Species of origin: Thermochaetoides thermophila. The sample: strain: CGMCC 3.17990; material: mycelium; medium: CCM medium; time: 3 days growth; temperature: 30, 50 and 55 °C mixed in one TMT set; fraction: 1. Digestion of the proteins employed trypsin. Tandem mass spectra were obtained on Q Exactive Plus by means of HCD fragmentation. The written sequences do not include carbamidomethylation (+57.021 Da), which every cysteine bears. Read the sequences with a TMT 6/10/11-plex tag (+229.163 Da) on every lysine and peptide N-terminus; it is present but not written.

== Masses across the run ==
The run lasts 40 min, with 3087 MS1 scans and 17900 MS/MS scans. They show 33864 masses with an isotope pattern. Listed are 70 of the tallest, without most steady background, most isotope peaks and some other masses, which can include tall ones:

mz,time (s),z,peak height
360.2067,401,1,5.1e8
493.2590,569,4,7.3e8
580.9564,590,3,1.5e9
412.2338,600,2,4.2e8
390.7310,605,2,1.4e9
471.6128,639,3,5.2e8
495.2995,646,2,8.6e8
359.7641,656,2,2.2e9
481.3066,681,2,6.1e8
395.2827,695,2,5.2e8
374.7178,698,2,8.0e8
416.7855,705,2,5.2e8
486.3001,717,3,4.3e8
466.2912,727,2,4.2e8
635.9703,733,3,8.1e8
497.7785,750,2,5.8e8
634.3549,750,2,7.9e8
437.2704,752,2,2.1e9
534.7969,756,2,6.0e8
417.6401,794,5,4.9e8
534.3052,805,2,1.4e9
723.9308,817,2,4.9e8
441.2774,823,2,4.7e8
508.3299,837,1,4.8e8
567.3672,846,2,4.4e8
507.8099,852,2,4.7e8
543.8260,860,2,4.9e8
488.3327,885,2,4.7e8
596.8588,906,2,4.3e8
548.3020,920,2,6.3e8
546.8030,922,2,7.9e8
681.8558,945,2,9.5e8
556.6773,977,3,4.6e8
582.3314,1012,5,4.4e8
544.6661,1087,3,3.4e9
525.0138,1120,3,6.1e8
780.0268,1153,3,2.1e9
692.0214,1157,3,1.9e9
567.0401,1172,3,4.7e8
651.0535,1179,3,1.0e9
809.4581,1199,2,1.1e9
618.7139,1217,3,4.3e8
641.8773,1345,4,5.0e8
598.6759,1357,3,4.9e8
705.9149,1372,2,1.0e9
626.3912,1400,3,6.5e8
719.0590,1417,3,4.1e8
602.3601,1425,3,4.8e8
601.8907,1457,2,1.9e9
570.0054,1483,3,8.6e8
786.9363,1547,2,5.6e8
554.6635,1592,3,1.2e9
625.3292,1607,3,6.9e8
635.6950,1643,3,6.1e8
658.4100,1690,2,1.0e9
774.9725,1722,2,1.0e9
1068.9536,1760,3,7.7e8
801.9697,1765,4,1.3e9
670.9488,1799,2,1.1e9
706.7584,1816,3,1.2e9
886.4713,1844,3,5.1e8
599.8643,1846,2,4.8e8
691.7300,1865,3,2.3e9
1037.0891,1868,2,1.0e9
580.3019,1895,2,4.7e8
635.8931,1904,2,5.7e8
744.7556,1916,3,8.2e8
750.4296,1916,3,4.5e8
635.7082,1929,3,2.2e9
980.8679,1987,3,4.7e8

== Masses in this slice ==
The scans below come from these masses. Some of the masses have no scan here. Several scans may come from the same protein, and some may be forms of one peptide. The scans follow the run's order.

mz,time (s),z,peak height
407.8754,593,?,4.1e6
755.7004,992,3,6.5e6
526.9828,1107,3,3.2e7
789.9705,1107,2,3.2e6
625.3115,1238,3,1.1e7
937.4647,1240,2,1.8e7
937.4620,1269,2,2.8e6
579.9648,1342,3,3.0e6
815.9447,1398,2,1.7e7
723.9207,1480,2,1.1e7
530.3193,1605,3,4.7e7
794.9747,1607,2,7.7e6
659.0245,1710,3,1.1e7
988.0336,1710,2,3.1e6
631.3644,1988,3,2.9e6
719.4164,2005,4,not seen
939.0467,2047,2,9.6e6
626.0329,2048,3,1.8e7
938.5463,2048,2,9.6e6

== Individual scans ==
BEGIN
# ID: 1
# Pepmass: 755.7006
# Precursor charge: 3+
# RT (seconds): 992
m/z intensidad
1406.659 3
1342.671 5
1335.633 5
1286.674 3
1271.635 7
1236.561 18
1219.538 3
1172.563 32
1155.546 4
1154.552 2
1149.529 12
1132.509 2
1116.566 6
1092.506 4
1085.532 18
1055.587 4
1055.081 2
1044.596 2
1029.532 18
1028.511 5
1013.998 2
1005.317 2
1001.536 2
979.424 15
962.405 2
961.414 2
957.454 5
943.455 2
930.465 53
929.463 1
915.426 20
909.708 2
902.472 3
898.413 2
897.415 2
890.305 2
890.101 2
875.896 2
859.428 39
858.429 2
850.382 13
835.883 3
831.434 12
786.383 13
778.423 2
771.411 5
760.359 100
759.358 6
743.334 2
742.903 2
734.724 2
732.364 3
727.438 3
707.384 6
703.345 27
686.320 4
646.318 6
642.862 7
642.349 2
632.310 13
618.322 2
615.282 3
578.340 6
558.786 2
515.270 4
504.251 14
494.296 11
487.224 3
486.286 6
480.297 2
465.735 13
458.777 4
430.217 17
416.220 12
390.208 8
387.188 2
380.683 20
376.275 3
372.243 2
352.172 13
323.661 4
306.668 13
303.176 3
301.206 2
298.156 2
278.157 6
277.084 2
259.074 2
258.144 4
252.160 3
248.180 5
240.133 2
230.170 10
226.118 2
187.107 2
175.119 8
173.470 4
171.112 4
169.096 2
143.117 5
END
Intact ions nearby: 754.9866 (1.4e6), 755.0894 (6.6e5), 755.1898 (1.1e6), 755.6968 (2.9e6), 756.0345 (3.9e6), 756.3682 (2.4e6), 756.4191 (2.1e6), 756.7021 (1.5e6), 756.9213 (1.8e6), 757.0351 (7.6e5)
Best candidate: AANCGGVAVSGLEM[+15.9949]AQNSQR
Chance of being right: 99%
Source protein: Glutamate dehydrogenase (CTHT_0027970, G0S7F6, Chaetomium thermophilum)
Assignments: 175.119 = y1+ | 303.176 = y2+ | 390.208 = y3+ | 504.251 = y4+ | 632.310 = y5+ | 850.382 = y7+ | 979.424 = y8+ | 1092.506 = y9+ | 1149.529 = y10+ | 1236.561 = y11+ | 1335.633 = y12+ | 1406.659 = y13+ | 301.206 = b1+ | 372.243 = b2+ | 486.286 = b3+ | 646.318 = b4+ | 760.359 = b6+ | 859.428 = b7+ | 930.465 = b8+ | 1029.532 = b9+ | 1116.566 = b10+ | 1286.674 = b12+ | 487.224 = y4-NH3+ | 615.282 = y5-NH3+ | 786.383 = y7-CH4SO+ | 915.426 = y8-CH4SO+ | 961.414 = y8-H2O+ | 962.405 = y8-NH3+ | 1028.511 = y9-CH4SO+ | 1085.532 = y10-CH4SO+ | 1132.509 = y10-NH3+ | 1172.563 = y11-CH4SO+ | 1219.538 = y11-NH3+ | 1271.635 = y12-CH4SO+ | 1342.671 = y13-CH4SO+ | 743.334 = b6-NH3+ | 618.322 = a4+ | 732.364 = a6+ | 831.434 = a7+ | 902.472 = a8+ | 1001.536 = a9+ | 143.117 = internal-VA-CO | 169.096 = internal-VS-H2O | 171.112 = internal-VA | 187.107 = internal-VS | 240.133 = internal-AVS-H2O | 258.144 = internal-AVS | 259.074 = internal-EM[+15.9949]-H2O | 277.084 = internal-EM[+15.9949] | 387.188 = internal-SGLE | 230.170 = whole tag

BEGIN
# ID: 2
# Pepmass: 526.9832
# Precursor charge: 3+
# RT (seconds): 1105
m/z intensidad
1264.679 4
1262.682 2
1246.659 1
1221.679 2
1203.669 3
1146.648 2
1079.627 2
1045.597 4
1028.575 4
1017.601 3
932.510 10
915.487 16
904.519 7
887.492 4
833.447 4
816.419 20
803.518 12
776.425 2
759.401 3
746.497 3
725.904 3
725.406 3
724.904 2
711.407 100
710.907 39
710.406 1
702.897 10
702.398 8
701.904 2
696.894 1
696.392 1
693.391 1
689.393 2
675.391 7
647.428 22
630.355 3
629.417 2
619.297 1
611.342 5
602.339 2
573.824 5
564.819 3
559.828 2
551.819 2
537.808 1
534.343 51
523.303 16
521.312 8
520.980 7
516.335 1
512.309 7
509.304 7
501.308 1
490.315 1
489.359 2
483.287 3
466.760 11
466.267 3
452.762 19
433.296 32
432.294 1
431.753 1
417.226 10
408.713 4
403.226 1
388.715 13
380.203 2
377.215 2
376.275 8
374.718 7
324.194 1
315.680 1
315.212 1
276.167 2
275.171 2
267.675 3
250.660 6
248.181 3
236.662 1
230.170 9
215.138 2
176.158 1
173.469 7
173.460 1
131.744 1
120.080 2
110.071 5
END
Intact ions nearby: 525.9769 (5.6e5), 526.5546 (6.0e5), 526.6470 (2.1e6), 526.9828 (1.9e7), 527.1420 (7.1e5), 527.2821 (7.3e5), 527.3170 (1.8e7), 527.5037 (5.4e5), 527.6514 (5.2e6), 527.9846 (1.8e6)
Best candidate: NRFEGVLTGK
Chance of being right: 99%
Source protein: Glutamate dehydrogenase (CTHT_0027970, G0S7F6, Chaetomium thermophilum)
Assignments: 376.275 = y1+ | 433.296 = y2+ | 534.343 = y3+ | 267.675 = y3++ | 647.428 = y4+ | 746.497 = y5+ | 803.518 = y6+ | 1079.627 = y8+ | 250.660 = b2++ | 324.194 = b3++ | 776.425 = b4+ | 388.715 = b4++ | 833.447 = b5+ | 417.226 = b5++ | 932.510 = b6+ | 466.760 = b6++ | 1045.597 = b7+ | 523.303 = b7++ | 1146.648 = b8+ | 573.824 = b8++ | 1203.669 = b9+ | 602.339 = b9++ | 516.335 = y3-H2O+ | 629.417 = y4-H2O+ | 315.212 = y4-H2O++ | 483.287 = b2-NH3+ | 630.355 = b3-NH3+ | 315.680 = b3-NH3++ | 759.401 = b4-NH3+ | 380.203 = b4-NH3++ | 816.419 = b5-NH3+ | 408.713 = b5-NH3++ | 915.487 = b6-NH3+ | 1028.575 = b7-NH3+ | 564.819 = b8-H2O++ | 904.519 = a6+ | 1017.601 = a7+ | 520.980 = parent-H2O+++ | 521.312 = parent-NH3+++ | 215.138 = internal-LT | 120.080 = F immonium | 230.170 = whole tag

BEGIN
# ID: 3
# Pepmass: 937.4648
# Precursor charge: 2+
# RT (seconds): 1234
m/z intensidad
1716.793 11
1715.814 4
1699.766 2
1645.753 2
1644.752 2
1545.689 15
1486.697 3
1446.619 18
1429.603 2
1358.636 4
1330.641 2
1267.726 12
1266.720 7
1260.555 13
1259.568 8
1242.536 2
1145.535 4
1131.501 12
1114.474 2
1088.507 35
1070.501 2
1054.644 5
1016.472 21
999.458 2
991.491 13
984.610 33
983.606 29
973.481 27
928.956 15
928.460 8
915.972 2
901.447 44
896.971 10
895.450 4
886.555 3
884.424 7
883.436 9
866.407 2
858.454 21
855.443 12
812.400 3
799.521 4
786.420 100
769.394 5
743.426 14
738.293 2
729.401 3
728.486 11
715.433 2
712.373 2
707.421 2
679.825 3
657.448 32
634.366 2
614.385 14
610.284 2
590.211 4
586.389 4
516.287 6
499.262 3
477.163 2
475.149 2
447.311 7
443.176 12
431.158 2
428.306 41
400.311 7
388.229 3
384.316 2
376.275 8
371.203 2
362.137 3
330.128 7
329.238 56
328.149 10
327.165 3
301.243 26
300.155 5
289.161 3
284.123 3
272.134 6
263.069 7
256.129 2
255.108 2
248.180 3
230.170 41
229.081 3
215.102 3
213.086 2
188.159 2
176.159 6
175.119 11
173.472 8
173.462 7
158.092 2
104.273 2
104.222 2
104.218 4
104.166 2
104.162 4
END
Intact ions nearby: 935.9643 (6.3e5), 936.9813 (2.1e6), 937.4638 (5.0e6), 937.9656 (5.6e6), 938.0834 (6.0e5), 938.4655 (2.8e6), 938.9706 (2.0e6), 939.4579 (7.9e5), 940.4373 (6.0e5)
Best candidate: VVWEDDN[+0.9840]GNVQVNR
Chance of being right: 99%
Source protein: Glutamate dehydrogenase (CTHT_0027970, G0S7F6, Chaetomium thermophilum)
Assignments: 175.119 = y1+ | 289.161 = y2+ | 388.229 = y3+ | 516.287 = y4+ | 729.401 = y6+ | 786.420 = y7+ | 901.447 = y8+ | 1016.472 = y9+ | 1131.501 = y10+ | 1446.619 = y12+ | 1545.689 = y13+ | 329.238 = b1+ | 428.306 = b2+ | 614.385 = b3+ | 743.426 = b4+ | 858.454 = b5+ | 973.481 = b6+ | 1088.507 = b7+ | 1145.535 = b8+ | 1259.568 = b9+ | 1358.636 = b10+ | 1486.697 = b11+ | 158.092 = y1-NH3+ | 272.134 = y2-NH3+ | 371.203 = y3-NH3+ | 499.262 = y4-NH3+ | 712.373 = y6-NH3+ | 769.394 = y7-NH3+ | 884.424 = y8-NH3+ | 1114.474 = y10-NH3+ | 1429.603 = y12-NH3+ | 1070.501 = b7-H2O+ | 1242.536 = b9-NH3+ | 301.243 = a1+ | 400.311 = a2+ | 586.389 = a3+ | 715.433 = a4+ | 1330.641 = a10+ | 928.460 = parent-H2O++ | 928.956 = parent-NH3++ | 431.158 = internal-WED | 230.170 = whole tag

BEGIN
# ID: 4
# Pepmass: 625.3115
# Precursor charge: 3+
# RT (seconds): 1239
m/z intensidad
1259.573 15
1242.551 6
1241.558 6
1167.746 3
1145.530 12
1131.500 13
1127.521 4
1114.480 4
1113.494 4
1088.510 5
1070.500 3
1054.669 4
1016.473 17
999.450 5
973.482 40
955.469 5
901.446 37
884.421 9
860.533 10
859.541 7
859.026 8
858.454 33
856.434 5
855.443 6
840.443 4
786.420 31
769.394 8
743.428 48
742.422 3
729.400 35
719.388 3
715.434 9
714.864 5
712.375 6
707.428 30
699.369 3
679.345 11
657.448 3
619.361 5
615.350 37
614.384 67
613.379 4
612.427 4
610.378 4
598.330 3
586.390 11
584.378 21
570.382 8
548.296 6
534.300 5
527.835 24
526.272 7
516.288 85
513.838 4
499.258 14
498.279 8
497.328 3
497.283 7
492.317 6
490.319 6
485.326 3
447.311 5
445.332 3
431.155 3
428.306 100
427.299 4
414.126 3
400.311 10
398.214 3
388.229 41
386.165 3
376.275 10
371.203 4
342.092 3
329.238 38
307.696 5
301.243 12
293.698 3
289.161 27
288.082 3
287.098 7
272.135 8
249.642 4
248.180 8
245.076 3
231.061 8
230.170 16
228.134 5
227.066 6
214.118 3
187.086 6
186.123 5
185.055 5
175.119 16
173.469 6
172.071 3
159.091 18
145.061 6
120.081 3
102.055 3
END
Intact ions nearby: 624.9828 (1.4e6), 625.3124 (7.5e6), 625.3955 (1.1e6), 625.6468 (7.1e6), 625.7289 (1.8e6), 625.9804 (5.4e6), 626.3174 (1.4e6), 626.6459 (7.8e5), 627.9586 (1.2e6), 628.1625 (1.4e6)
Same neutral mass as scan 3, in a different charge state and at about the same time. The peaks in common include that scan's y2+, y3+, y4+, y6+, y7+, y8+, y9+ and y10+.
Best candidate: VVWEDDN[+0.9840]GNVQVNR
Chance of being right: 99%
Source protein: Glutamate dehydrogenase (CTHT_0027970, G0S7F6, Chaetomium thermophilum)
Assignments: 175.119 = y1+ | 289.161 = y2+ | 388.229 = y3+ | 516.288 = y4+ | 615.350 = y5+ | 729.400 = y6+ | 786.420 = y7+ | 901.446 = y8+ | 1016.473 = y9+ | 1131.500 = y10+ | 329.238 = b1+ | 428.306 = b2+ | 614.384 = b3+ | 743.428 = b4+ | 858.454 = b5+ | 973.482 = b6+ | 1088.510 = b7+ | 1145.530 = b8+ | 1259.573 = b9+ | 272.135 = y2-NH3+ | 371.203 = y3-NH3+ | 498.279 = y4-H2O+ | 499.258 = y4-NH3+ | 598.330 = y5-NH3+ | 712.375 = y6-NH3+ | 769.394 = y7-NH3+ | 884.421 = y8-NH3+ | 999.450 = y9-NH3+ | 1113.494 = y10-H2O+ | 1114.480 = y10-NH3+ | 840.443 = b5-H2O+ | 955.469 = b6-H2O+ | 1070.500 = b7-H2O+ | 1127.521 = b8-H2O+ | 1241.558 = b9-H2O+ | 1242.551 = b9-NH3+ | 301.243 = a1+ | 400.311 = a2+ | 586.390 = a3+ | 715.434 = a4+ | 172.071 = internal-GN | 186.123 = internal-NV-CO | 214.118 = internal-NV | 227.066 = internal-ED-H2O | 228.134 = internal-VQ | 231.061 = internal-DD | 245.076 = internal-ED | 287.098 = internal-N[+0.9840]GN | 288.082 = internal-DN[+0.9840]G | 386.165 = internal-N[+0.9840]GNV | 431.155 = internal-WED | 102.055 = E immonium | 159.091 = W immonium | 230.170 = whole tag

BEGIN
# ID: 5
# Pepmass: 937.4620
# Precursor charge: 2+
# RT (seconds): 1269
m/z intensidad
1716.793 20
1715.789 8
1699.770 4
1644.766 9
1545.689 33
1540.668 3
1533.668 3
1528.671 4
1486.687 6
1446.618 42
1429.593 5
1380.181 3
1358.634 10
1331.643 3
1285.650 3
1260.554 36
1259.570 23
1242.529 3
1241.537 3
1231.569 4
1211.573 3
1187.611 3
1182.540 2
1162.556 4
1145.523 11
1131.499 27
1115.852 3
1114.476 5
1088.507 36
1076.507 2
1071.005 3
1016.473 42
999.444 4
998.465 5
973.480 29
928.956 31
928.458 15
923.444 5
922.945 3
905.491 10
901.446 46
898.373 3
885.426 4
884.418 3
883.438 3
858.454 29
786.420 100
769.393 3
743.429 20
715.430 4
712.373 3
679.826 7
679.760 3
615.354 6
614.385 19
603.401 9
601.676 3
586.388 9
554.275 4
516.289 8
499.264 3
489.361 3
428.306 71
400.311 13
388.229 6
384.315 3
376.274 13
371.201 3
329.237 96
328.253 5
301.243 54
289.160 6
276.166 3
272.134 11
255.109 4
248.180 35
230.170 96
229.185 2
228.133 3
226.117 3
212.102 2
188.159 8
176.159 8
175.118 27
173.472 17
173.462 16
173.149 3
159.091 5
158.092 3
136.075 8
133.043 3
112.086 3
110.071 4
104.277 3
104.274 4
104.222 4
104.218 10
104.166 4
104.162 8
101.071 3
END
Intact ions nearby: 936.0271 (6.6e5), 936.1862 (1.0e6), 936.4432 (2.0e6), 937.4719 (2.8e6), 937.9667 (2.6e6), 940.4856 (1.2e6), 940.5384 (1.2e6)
The same neutral mass as scan 4, in a different charge state and at about the same time. Shared peaks include scan 4's y2+, y3+, y4+, y5+, y7+, y8+, y9+ and y10+.
Best candidate: VVWEDDN[+0.9840]GNVQVNR
Chance of being right: 99%
Source protein: Glutamate dehydrogenase (CTHT_0027970, G0S7F6, Chaetomium thermophilum)
Assignments: 175.118 = y1+ | 289.160 = y2+ | 388.229 = y3+ | 516.289 = y4+ | 615.354 = y5+ | 786.420 = y7+ | 901.446 = y8+ | 1016.473 = y9+ | 1131.499 = y10+ | 1446.618 = y12+ | 1545.689 = y13+ | 329.237 = b1+ | 428.306 = b2+ | 614.385 = b3+ | 743.429 = b4+ | 858.454 = b5+ | 973.480 = b6+ | 1088.507 = b7+ | 1145.523 = b8+ | 1259.570 = b9+ | 1358.634 = b10+ | 1486.687 = b11+ | 158.092 = y1-NH3+ | 272.134 = y2-NH3+ | 371.201 = y3-NH3+ | 499.264 = y4-NH3+ | 712.373 = y6-NH3+ | 769.393 = y7-NH3+ | 884.418 = y8-NH3+ | 998.465 = y9-H2O+ | 999.444 = y9-NH3+ | 1114.476 = y10-NH3+ | 1429.593 = y12-NH3+ | 1528.671 = y13-NH3+ | 301.243 = a1+ | 400.311 = a2+ | 586.388 = a3+ | 715.430 = a4+ | 1231.569 = a9+ | 928.458 = parent-H2O++ | 928.956 = parent-NH3++ | 228.133 = internal-VQ | 101.071 = Q immonium | 112.086 = R-NH3 immonium | 159.091 = W immonium | 230.170 = whole tag

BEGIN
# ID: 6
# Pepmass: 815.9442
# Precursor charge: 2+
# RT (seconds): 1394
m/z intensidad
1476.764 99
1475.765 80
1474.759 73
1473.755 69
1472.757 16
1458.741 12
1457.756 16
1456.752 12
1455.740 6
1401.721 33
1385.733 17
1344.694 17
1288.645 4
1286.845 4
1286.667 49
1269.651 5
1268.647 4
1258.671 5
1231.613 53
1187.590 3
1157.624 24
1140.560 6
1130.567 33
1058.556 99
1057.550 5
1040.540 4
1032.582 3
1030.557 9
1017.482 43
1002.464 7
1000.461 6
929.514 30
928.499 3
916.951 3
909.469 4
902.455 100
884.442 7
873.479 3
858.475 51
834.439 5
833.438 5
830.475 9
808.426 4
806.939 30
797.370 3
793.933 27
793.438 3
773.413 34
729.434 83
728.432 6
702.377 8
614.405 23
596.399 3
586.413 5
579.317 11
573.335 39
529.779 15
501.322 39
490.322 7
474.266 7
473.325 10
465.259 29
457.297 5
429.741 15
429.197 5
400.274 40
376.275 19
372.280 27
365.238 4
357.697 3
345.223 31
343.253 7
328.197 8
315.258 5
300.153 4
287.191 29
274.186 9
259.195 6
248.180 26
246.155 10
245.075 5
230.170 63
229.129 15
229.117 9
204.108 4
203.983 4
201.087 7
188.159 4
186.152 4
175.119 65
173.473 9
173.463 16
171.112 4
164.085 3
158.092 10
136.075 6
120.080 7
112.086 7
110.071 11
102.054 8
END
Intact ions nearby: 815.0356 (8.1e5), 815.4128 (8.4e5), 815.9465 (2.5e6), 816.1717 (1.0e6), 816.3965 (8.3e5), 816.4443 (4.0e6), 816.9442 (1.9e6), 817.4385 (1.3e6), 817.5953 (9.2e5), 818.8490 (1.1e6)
Best candidate: GLTIDEAEVEVAR
Chance of being right: 99%
Source protein: Alanine--tRNA ligase (ALA1, G0SF58, Chaetomium thermophilum)
Assignments: 175.119 = y1+ | 246.155 = y2+ | 345.223 = y3+ | 474.266 = y4+ | 573.335 = y5+ | 702.377 = y6+ | 773.413 = y7+ | 902.455 = y8+ | 1017.482 = y9+ | 1130.567 = y10+ | 1231.613 = y11+ | 1344.694 = y12+ | 287.191 = b1+ | 400.274 = b2+ | 501.322 = b3+ | 614.405 = b4+ | 729.434 = b5+ | 858.475 = b6+ | 929.514 = b7+ | 1058.556 = b8+ | 1157.624 = b9+ | 1286.667 = b10+ | 1385.733 = b11+ | 158.092 = y1-NH3+ | 229.129 = y2-NH3+ | 328.197 = y3-NH3+ | 884.442 = y8-H2O+ | 1000.461 = y9-NH3+ | 596.399 = b4-H2O+ | 1040.540 = b8-H2O+ | 1268.647 = b10-H2O+ | 259.195 = a1+ | 372.280 = a2+ | 473.325 = a3+ | 586.413 = a4+ | 830.475 = a6+ | 1030.557 = a8+ | 1258.671 = a10+ | 806.939 = parent-H2O++ | 171.112 = internal-VA | 201.087 = internal-EA | 229.117 = internal-ID | 245.075 = internal-DE | 300.153 = internal-AEV | 429.197 = internal-IDEA | 102.054 = E immonium | 112.086 = R-NH3 immonium | 230.170 = whole tag | 1269.651 = b10-H2O+ isotope

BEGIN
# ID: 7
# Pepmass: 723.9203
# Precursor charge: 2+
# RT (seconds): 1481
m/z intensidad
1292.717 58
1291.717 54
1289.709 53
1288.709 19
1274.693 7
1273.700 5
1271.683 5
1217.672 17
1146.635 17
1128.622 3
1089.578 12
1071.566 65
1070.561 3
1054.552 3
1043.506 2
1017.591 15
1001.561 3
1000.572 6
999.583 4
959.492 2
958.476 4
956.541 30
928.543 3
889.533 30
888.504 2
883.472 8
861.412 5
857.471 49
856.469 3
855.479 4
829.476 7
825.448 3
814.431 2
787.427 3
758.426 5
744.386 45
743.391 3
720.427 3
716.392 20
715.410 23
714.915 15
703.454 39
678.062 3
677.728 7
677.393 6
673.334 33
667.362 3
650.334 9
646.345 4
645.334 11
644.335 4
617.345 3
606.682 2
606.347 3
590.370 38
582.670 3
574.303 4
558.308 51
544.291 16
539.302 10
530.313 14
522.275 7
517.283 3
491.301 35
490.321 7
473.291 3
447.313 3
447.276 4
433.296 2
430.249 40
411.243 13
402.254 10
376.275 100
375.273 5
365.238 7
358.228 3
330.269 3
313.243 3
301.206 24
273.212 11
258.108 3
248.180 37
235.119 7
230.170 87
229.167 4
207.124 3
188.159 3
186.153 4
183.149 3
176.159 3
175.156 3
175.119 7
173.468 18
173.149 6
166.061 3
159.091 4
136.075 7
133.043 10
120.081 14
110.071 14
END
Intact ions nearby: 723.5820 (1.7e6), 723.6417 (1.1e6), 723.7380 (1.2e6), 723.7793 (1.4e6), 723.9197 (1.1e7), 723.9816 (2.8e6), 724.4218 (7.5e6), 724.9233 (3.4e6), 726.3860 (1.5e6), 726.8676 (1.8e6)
Best candidate: AEQWLVDK
Chance of being right: 99%
Source protein: Alanine--tRNA ligase (ALA1, G0SF58, Chaetomium thermophilum)
Assignments: 376.275 = y1+ | 491.301 = y2+ | 590.370 = y3+ | 703.454 = y4+ | 889.533 = y5+ | 1017.591 = y6+ | 1146.635 = y7+ | 301.206 = b1+ | 430.249 = b2+ | 558.308 = b3+ | 744.386 = b4+ | 857.471 = b5+ | 956.541 = b6+ | 1071.566 = b7+ | 473.291 = y2-H2O+ | 999.583 = y6-H2O+ | 1000.572 = y6-NH3+ | 1128.622 = y7-H2O+ | 273.212 = a1+ | 402.254 = a2+ | 530.313 = a3+ | 716.392 = a4+ | 829.476 = a5+ | 928.543 = a6+ | 714.915 = parent-H2O++ | 715.410 = parent-NH3++ | 258.108 = internal-EQ | 159.091 = W immonium | 230.170 = whole tag

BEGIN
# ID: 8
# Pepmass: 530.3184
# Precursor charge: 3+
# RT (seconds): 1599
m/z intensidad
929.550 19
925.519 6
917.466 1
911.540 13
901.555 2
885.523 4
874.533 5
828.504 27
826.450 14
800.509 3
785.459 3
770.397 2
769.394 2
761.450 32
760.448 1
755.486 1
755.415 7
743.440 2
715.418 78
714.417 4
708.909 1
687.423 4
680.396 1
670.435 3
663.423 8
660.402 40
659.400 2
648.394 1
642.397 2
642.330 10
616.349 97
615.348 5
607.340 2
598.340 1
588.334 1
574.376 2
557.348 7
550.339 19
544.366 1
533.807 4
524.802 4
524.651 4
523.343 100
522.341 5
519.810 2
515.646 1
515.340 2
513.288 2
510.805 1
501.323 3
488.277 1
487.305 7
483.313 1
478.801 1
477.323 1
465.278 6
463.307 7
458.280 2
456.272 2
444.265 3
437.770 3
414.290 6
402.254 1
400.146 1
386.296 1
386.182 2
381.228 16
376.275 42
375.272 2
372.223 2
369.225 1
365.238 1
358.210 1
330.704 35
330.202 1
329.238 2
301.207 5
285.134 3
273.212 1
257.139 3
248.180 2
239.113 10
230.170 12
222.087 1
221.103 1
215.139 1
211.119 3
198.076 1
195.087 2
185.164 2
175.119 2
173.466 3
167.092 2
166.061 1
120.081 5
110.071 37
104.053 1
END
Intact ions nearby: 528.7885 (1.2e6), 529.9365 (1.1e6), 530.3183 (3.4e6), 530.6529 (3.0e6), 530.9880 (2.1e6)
Best candidate: AISDVITHFK
Chance of being right: 99%
Source protein: Alanine--tRNA ligase (ALA1, G0SF58, Chaetomium thermophilum)
Assignments: 376.275 = y1+ | 523.343 = y2+ | 660.402 = y3+ | 330.704 = y3++ | 761.450 = y4+ | 381.228 = y4++ | 874.533 = y5+ | 437.770 = y5++ | 487.305 = y6++ | 588.334 = y8++ | 301.207 = b1+ | 414.290 = b2+ | 501.323 = b3+ | 616.349 = b4+ | 715.418 = b5+ | 828.504 = b6+ | 929.550 = b7+ | 533.807 = b8++ | 607.340 = b9++ | 743.440 = y4-H2O+ | 372.223 = y4-H2O++ | 483.313 = b3-H2O+ | 598.340 = b4-H2O+ | 911.540 = b7-H2O+ | 524.802 = b8-H2O++ | 273.212 = a1+ | 386.296 = a2+ | 687.423 = a5+ | 800.509 = a6+ | 901.555 = a7+ | 211.119 = internal-TH-CO | 215.139 = internal-IT | 221.103 = internal-TH-H2O | 239.113 = internal-TH | 257.139 = internal-HF-CO | 285.134 = internal-HF | 386.182 = internal-THF | 110.071 = H immonium | 120.081 = F immonium | 230.170 = whole tag

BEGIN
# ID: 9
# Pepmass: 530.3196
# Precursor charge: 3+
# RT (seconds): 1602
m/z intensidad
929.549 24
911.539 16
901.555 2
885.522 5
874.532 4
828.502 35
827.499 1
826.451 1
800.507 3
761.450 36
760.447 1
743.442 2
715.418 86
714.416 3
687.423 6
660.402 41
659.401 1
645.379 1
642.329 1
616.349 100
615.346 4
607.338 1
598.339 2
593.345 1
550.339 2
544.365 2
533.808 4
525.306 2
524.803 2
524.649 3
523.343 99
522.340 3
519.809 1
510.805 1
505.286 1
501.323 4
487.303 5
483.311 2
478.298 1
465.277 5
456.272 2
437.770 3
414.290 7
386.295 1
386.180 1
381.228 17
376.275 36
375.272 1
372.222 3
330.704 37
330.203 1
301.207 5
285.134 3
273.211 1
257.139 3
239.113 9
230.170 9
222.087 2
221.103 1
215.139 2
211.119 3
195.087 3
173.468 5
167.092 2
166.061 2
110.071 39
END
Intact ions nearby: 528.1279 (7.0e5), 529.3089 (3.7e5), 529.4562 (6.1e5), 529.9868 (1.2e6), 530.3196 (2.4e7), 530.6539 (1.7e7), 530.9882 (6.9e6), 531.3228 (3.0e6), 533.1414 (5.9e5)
The same precursor as scan 8 and at about the same time. Recurring here: scan 8's y2+, y3+, y3++, y4+, y4++, y5+, y5++ and y6++.
Best candidate: AISDVITHFK
Chance of being right: 99%
Source protein: Alanine--tRNA ligase (ALA1, G0SF58, Chaetomium thermophilum)
Assignments: 376.275 = y1+ | 523.343 = y2+ | 660.402 = y3+ | 330.704 = y3++ | 761.450 = y4+ | 381.228 = y4++ | 874.532 = y5+ | 437.770 = y5++ | 487.303 = y6++ | 301.207 = b1+ | 414.290 = b2+ | 501.323 = b3+ | 616.349 = b4+ | 715.418 = b5+ | 828.502 = b6+ | 929.549 = b7+ | 533.808 = b8++ | 607.338 = b9++ | 743.442 = y4-H2O+ | 372.222 = y4-H2O++ | 478.298 = y6-H2O++ | 483.311 = b3-H2O+ | 598.339 = b4-H2O+ | 911.539 = b7-H2O+ | 524.803 = b8-H2O++ | 273.211 = a1+ | 386.295 = a2+ | 687.423 = a5+ | 800.507 = a6+ | 901.555 = a7+ | 524.649 = parent-NH3+++ | 211.119 = internal-TH-CO | 215.139 = internal-IT | 221.103 = internal-TH-H2O | 239.113 = internal-TH | 257.139 = internal-HF-CO | 285.134 = internal-HF | 386.180 = internal-THF | 110.071 = H immonium | 230.170 = whole tag | 525.306 = b8-H2O++ isotope

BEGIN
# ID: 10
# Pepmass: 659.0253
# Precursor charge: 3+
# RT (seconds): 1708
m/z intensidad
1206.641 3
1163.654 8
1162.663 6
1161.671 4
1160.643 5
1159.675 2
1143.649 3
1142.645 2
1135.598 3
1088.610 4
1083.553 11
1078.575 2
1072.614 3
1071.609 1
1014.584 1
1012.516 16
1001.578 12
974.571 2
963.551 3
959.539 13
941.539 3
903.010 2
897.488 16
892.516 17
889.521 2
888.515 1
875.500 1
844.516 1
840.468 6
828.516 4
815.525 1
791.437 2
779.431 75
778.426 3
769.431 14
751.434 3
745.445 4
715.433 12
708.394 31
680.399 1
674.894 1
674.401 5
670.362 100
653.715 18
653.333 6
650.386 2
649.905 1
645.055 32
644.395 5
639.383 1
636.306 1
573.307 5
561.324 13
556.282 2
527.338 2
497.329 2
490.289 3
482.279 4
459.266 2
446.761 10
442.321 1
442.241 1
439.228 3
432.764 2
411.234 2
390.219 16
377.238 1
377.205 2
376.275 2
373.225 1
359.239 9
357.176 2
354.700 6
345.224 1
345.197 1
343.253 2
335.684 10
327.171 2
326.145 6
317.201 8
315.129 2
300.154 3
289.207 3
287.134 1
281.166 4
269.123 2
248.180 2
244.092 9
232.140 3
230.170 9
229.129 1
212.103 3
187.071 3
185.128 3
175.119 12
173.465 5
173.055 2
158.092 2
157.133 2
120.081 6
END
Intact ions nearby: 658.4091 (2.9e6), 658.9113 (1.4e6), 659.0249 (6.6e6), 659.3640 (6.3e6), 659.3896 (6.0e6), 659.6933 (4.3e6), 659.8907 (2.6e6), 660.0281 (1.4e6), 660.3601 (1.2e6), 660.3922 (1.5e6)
Best candidate: M[+15.9949]LAFAIADGAVPNNIGR
Chance of being right: 99%
Source protein: Alanine--tRNA ligase (ALA1, G0SF58, Chaetomium thermophilum)
Assignments: 175.119 = y1+ | 232.140 = y2+ | 345.224 = y3+ | 459.266 = y4+ | 573.307 = y5+ | 670.362 = y6+ | 335.684 = y6++ | 769.431 = y7+ | 840.468 = y8+ | 897.488 = y9+ | 1012.516 = y10+ | 1083.553 = y11+ | 377.205 = b1+ | 490.289 = b2+ | 561.324 = b3+ | 708.394 = b4+ | 779.431 = b5+ | 892.516 = b6+ | 963.551 = b7+ | 1078.575 = b8+ | 1135.598 = b9+ | 1206.641 = b10+ | 158.092 = y1-NH3+ | 442.241 = y4-NH3+ | 556.282 = y5-NH3+ | 653.333 = y6-NH3+ | 327.171 = y6-NH3++ | 497.329 = b3-CH4SO+ | 644.395 = b4-CH4SO+ | 715.433 = b5-CH4SO+ | 828.516 = b6-CH4SO+ | 1014.584 = b8-CH4SO+ | 1071.609 = b9-CH4SO+ | 1142.645 = b10-CH4SO+ | 680.399 = a4+ | 751.434 = a5+ | 157.133 = internal-LA-CO | 173.055 = internal-DG | 185.128 = internal-LA | 187.071 = internal-AD | 212.103 = internal-PN | 244.092 = internal-ADG | 300.154 = internal-IAD | 315.129 = internal-ADGA | 326.145 = internal-PNN | 357.176 = internal-IADG | 439.228 = internal-PNNI | 120.081 = F immonium | 230.170 = whole tag

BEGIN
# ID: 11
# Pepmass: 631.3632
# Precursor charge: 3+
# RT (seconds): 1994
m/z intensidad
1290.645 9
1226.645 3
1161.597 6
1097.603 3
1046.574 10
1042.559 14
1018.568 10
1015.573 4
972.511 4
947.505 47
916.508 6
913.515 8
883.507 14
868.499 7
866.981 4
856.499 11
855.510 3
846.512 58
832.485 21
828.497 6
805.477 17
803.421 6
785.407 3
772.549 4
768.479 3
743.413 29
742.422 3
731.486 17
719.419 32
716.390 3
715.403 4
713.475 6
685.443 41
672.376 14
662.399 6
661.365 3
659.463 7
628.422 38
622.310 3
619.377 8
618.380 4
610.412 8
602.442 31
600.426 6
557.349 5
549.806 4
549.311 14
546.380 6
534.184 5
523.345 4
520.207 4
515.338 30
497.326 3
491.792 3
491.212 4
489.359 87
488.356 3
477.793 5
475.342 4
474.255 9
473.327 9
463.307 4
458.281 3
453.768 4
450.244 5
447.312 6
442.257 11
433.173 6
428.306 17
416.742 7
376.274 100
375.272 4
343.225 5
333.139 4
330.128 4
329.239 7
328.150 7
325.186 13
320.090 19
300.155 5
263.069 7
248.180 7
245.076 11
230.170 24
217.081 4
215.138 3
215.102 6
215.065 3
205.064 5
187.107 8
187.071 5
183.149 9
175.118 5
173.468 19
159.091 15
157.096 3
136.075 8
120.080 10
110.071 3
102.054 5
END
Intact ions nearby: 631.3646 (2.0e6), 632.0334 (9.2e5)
Best candidate: VVSIGM[+15.9949]DVDELLK
Chance of being right: 99%
Source protein: Alanine--tRNA ligase (ALA1, G0SF58, Chaetomium thermophilum)
Assignments: 376.274 = y1+ | 489.359 = y2+ | 602.442 = y3+ | 731.486 = y4+ | 846.512 = y5+ | 329.239 = b1+ | 428.306 = b2+ | 515.338 = b3+ | 628.422 = b4+ | 685.443 = b5+ | 832.485 = b6+ | 947.505 = b7+ | 1046.574 = b8+ | 1161.597 = b9+ | 1290.645 = b10+ | 713.475 = y4-H2O+ | 828.497 = y5-H2O+ | 497.326 = b3-H2O+ | 610.412 = b4-H2O+ | 768.479 = b6-CH4SO+ | 883.507 = b7-CH4SO+ | 1097.603 = b9-CH4SO+ | 1226.645 = b10-CH4SO+ | 600.426 = a4+ | 187.107 = internal-VS | 205.064 = internal-GM[+15.9949] | 215.102 = internal-DV | 217.081 = internal-DE-CO | 245.076 = internal-DE | 263.069 = internal-M[+15.9949]D | 320.090 = internal-GM[+15.9949]D | 330.128 = internal-DVD | 433.173 = internal-IGM[+15.9949]D | 102.054 = E immonium | 230.170 = whole tag

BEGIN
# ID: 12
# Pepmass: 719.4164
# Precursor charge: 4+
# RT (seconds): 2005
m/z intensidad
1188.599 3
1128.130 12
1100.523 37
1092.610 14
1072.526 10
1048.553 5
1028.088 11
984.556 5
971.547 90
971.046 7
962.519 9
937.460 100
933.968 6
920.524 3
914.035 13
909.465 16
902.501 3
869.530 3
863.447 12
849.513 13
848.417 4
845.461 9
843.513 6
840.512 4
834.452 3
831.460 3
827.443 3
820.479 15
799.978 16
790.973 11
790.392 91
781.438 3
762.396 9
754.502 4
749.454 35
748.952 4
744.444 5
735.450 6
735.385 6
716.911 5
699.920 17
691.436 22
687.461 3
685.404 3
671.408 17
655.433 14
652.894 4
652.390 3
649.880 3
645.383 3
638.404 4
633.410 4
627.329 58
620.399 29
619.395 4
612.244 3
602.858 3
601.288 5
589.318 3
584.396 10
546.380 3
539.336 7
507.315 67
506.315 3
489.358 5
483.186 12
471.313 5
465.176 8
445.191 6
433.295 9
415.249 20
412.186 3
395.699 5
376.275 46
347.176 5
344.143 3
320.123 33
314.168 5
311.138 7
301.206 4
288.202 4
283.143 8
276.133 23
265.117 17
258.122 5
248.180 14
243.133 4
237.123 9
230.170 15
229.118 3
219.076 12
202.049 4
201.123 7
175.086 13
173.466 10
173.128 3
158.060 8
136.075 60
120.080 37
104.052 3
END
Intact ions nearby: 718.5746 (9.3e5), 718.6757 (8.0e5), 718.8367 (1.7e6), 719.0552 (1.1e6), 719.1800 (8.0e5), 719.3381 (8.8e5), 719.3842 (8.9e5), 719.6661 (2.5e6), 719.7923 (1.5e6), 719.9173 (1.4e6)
Best candidate: GALIAVDDKGVTVEDIEAIMK
Chance of being right: 99%
Source protein: Glutamate dehydrogenase (CTHT_0027970, G0S7F6, Chaetomium thermophilum)
Assignments: 376.275 = y1+ | 507.315 = y2+ | 620.399 = y3+ | 691.436 = y4+ | 820.479 = y5+ | 589.318 = y8++ | 471.313 = b3+ | 584.396 = b4+ | 655.433 = b5+ | 754.502 = b6+ | 869.530 = b7+ | 984.556 = b8+ | 671.408 = b9++ | 699.920 = b10++ | 749.454 = b11++ | 799.978 = b12++ | 849.513 = b13++ | 914.035 = b14++ | 971.547 = b15++ | 1028.088 = b16++ | 1092.610 = b17++ | 1128.130 = b18++ | 790.973 = b12-H2O++ | 840.512 = b13-H2O++ | 314.168 = internal-IEA | 344.143 = internal-VED | 445.191 = internal-TVED | 104.052 = M immonium | 230.170 = whole tag

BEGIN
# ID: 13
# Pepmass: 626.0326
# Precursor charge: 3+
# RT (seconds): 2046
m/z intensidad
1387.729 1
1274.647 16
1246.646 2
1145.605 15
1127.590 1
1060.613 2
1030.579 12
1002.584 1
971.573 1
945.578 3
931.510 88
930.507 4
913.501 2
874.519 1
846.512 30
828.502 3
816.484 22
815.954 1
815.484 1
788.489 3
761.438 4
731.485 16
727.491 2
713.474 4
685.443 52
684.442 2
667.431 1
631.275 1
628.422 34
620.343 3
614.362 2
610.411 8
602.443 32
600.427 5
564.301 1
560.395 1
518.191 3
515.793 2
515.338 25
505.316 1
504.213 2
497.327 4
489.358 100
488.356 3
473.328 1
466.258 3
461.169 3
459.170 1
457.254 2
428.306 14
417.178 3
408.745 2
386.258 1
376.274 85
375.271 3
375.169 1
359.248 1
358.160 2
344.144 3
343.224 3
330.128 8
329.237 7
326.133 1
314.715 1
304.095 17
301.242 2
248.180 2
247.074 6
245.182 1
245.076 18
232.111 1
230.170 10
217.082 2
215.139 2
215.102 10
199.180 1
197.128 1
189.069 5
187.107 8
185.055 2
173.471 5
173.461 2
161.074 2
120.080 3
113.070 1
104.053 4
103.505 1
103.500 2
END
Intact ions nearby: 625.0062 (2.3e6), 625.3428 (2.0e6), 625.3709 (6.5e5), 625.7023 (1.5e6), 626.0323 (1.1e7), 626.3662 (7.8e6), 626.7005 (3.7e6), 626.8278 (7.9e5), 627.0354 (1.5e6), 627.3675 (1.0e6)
Against scan 11, the neutral mass is about 15.99 Da lighter. Shared peaks include that scan's b3+, b4+, b5+, y1+, y2+, y3+, y4+ and y5+. Moved by the same mass: scan 11's b6+ to 816.484, b7+ to 931.510, b8+ to 1030.579, b9+ to 1145.605, b10+ to 1274.647.
Best candidate: VVSIGMDVDELLK
Chance of being right: 99%
Source protein: Alanine--tRNA ligase (ALA1, G0SF58, Chaetomium thermophilum)
Assignments: 376.274 = y1+ | 489.358 = y2+ | 245.182 = y2++ | 602.443 = y3+ | 731.485 = y4+ | 846.512 = y5+ | 945.578 = y6+ | 1060.613 = y7+ | 329.237 = b1+ | 428.306 = b2+ | 515.338 = b3+ | 628.422 = b4+ | 685.443 = b5+ | 816.484 = b6+ | 931.510 = b7+ | 1030.579 = b8+ | 1145.605 = b9+ | 1274.647 = b10+ | 1387.729 = b11+ | 359.248 = y1-NH3+ | 713.474 = y4-H2O+ | 828.502 = y5-H2O+ | 497.327 = b3-H2O+ | 610.411 = b4-H2O+ | 667.431 = b5-H2O+ | 913.501 = b7-H2O+ | 1127.590 = b9-H2O+ | 301.242 = a1+ | 600.427 = a4+ | 788.489 = a6+ | 1002.584 = a8+ | 1246.646 = a10+ | 161.074 = internal-GM-CO | 187.107 = internal-VS | 189.069 = internal-GM | 215.102 = internal-DV | 217.082 = internal-DE-CO | 245.076 = internal-DE | 247.074 = internal-MD | 304.095 = internal-GMD | 326.133 = internal-VDE-H2O | 330.128 = internal-DVD | 344.144 = internal-VDE | 358.160 = internal-DEL | 417.178 = internal-IGMD | 459.170 = internal-DVDE | 461.169 = internal-MDVD | 104.053 = M immonium | 230.170 = whole tag

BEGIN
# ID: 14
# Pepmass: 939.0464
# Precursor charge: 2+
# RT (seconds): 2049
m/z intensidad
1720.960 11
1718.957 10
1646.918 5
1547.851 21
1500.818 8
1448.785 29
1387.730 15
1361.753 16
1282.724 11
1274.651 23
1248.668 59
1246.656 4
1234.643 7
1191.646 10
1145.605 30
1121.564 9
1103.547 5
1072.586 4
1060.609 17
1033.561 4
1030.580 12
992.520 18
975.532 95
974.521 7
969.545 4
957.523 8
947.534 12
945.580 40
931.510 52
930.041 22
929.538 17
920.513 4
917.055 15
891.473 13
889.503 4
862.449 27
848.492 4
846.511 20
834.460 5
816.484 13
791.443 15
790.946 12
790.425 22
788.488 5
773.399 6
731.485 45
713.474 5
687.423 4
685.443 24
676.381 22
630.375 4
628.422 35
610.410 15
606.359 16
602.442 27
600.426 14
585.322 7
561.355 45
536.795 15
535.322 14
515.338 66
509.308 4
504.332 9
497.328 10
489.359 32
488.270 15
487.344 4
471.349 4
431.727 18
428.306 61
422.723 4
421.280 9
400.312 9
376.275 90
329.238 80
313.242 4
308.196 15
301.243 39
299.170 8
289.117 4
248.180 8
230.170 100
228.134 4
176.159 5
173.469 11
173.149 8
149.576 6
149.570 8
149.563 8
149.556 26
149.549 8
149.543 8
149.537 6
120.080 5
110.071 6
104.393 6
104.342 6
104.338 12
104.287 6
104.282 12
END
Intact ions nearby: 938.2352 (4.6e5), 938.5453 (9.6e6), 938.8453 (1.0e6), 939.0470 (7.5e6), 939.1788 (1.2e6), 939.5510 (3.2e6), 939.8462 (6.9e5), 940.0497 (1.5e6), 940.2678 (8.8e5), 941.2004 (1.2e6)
Best candidate: VVSIGMDVDELLK at M+1
Chance of being right: 99%
Source protein: Alanine--tRNA ligase (ALA1, G0SF58, Chaetomium thermophilum)
Assignments: 376.275 = y1+ | 489.359 = y2+ | 602.442 = y3+ | 731.485 = y4+ | 846.511 = y5+ | 945.580 = y6+ | 1060.609 = y7+ | 1191.646 = y8+ | 1248.668 = y9+ | 1361.753 = y10+ | 1448.785 = y11+ | 1547.851 = y12+ | 329.238 = b1+ | 428.306 = b2+ | 515.338 = b3+ | 628.422 = b4+ | 685.443 = b5+ | 816.484 = b6+ | 931.510 = b7+ | 1030.580 = b8+ | 1145.605 = b9+ | 1274.651 = b10+ | 1387.730 = b11+ | 1500.818 = b12+ | 471.349 = y2-H2O+ | 713.474 = y4-H2O+ | 497.328 = b3-H2O+ | 610.410 = b4-H2O+ | 301.243 = a1+ | 400.312 = a2+ | 487.344 = a3+ | 600.426 = a4+ | 788.488 = a6+ | 1246.656 = a10+ | 929.538 = parent-H2O++ | 230.170 = whole tag | 930.041 = parent-H2O++ isotope

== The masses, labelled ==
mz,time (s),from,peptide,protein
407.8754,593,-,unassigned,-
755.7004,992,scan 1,AANCGGVAVSGLEM[+15.9949]AQNSQR,Glutamate dehydrogenase (G0S7F6)
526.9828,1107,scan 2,NRFEGVLTGK,Glutamate dehydrogenase (G0S7F6)
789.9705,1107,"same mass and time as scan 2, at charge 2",NRFEGVLTGK,Glutamate dehydrogenase (G0S7F6)
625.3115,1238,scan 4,VVWEDDN[+0.9840]GNVQVNR,Glutamate dehydrogenase (G0S7F6)
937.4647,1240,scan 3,VVWEDDN[+0.9840]GNVQVNR,Glutamate dehydrogenase (G0S7F6)
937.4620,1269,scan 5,VVWEDDN[+0.9840]GNVQVNR,Glutamate dehydrogenase (G0S7F6)
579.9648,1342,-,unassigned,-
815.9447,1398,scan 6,GLTIDEAEVEVAR,ALA1
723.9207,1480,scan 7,AEQWLVDK,ALA1
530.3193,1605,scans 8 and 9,AISDVITHFK,ALA1
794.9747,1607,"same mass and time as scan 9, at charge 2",AISDVITHFK,ALA1
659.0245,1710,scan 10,M[+15.9949]LAFAIADGAVPNNIGR,ALA1
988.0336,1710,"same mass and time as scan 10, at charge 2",M[+15.9949]LAFAIADGAVPNNIGR,ALA1
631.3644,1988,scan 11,VVSIGM[+15.9949]DVDELLK,ALA1
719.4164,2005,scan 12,GALIAVDDKGVTVEDIEAIMK,Glutamate dehydrogenase (G0S7F6)
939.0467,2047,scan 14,VVSIGMDVDELLK at M+1,ALA1
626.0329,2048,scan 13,VVSIGMDVDELLK,ALA1
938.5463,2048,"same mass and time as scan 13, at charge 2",VVSIGMDVDELLK,ALA1

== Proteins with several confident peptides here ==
- Scans 1, 2, 3, 4, 5 and 12: 4 peptides of Glutamate dehydrogenase (CTHT_0027970, G0S7F6, Chaetomium thermophilum). These scans cover residues 51-64, 174-183, 253-273 and 368-387 of its 451 residues.
- Scans 6, 7, 8, 9, 10, 11, 13 and 14: 5 peptides of Alanine--tRNA ligase (ALA1, G0SF58, Chaetomium thermophilum). These scans cover residues 451-467, 583-595, 837-849, 1008-1017 and 1092-1099 of its 1105 residues.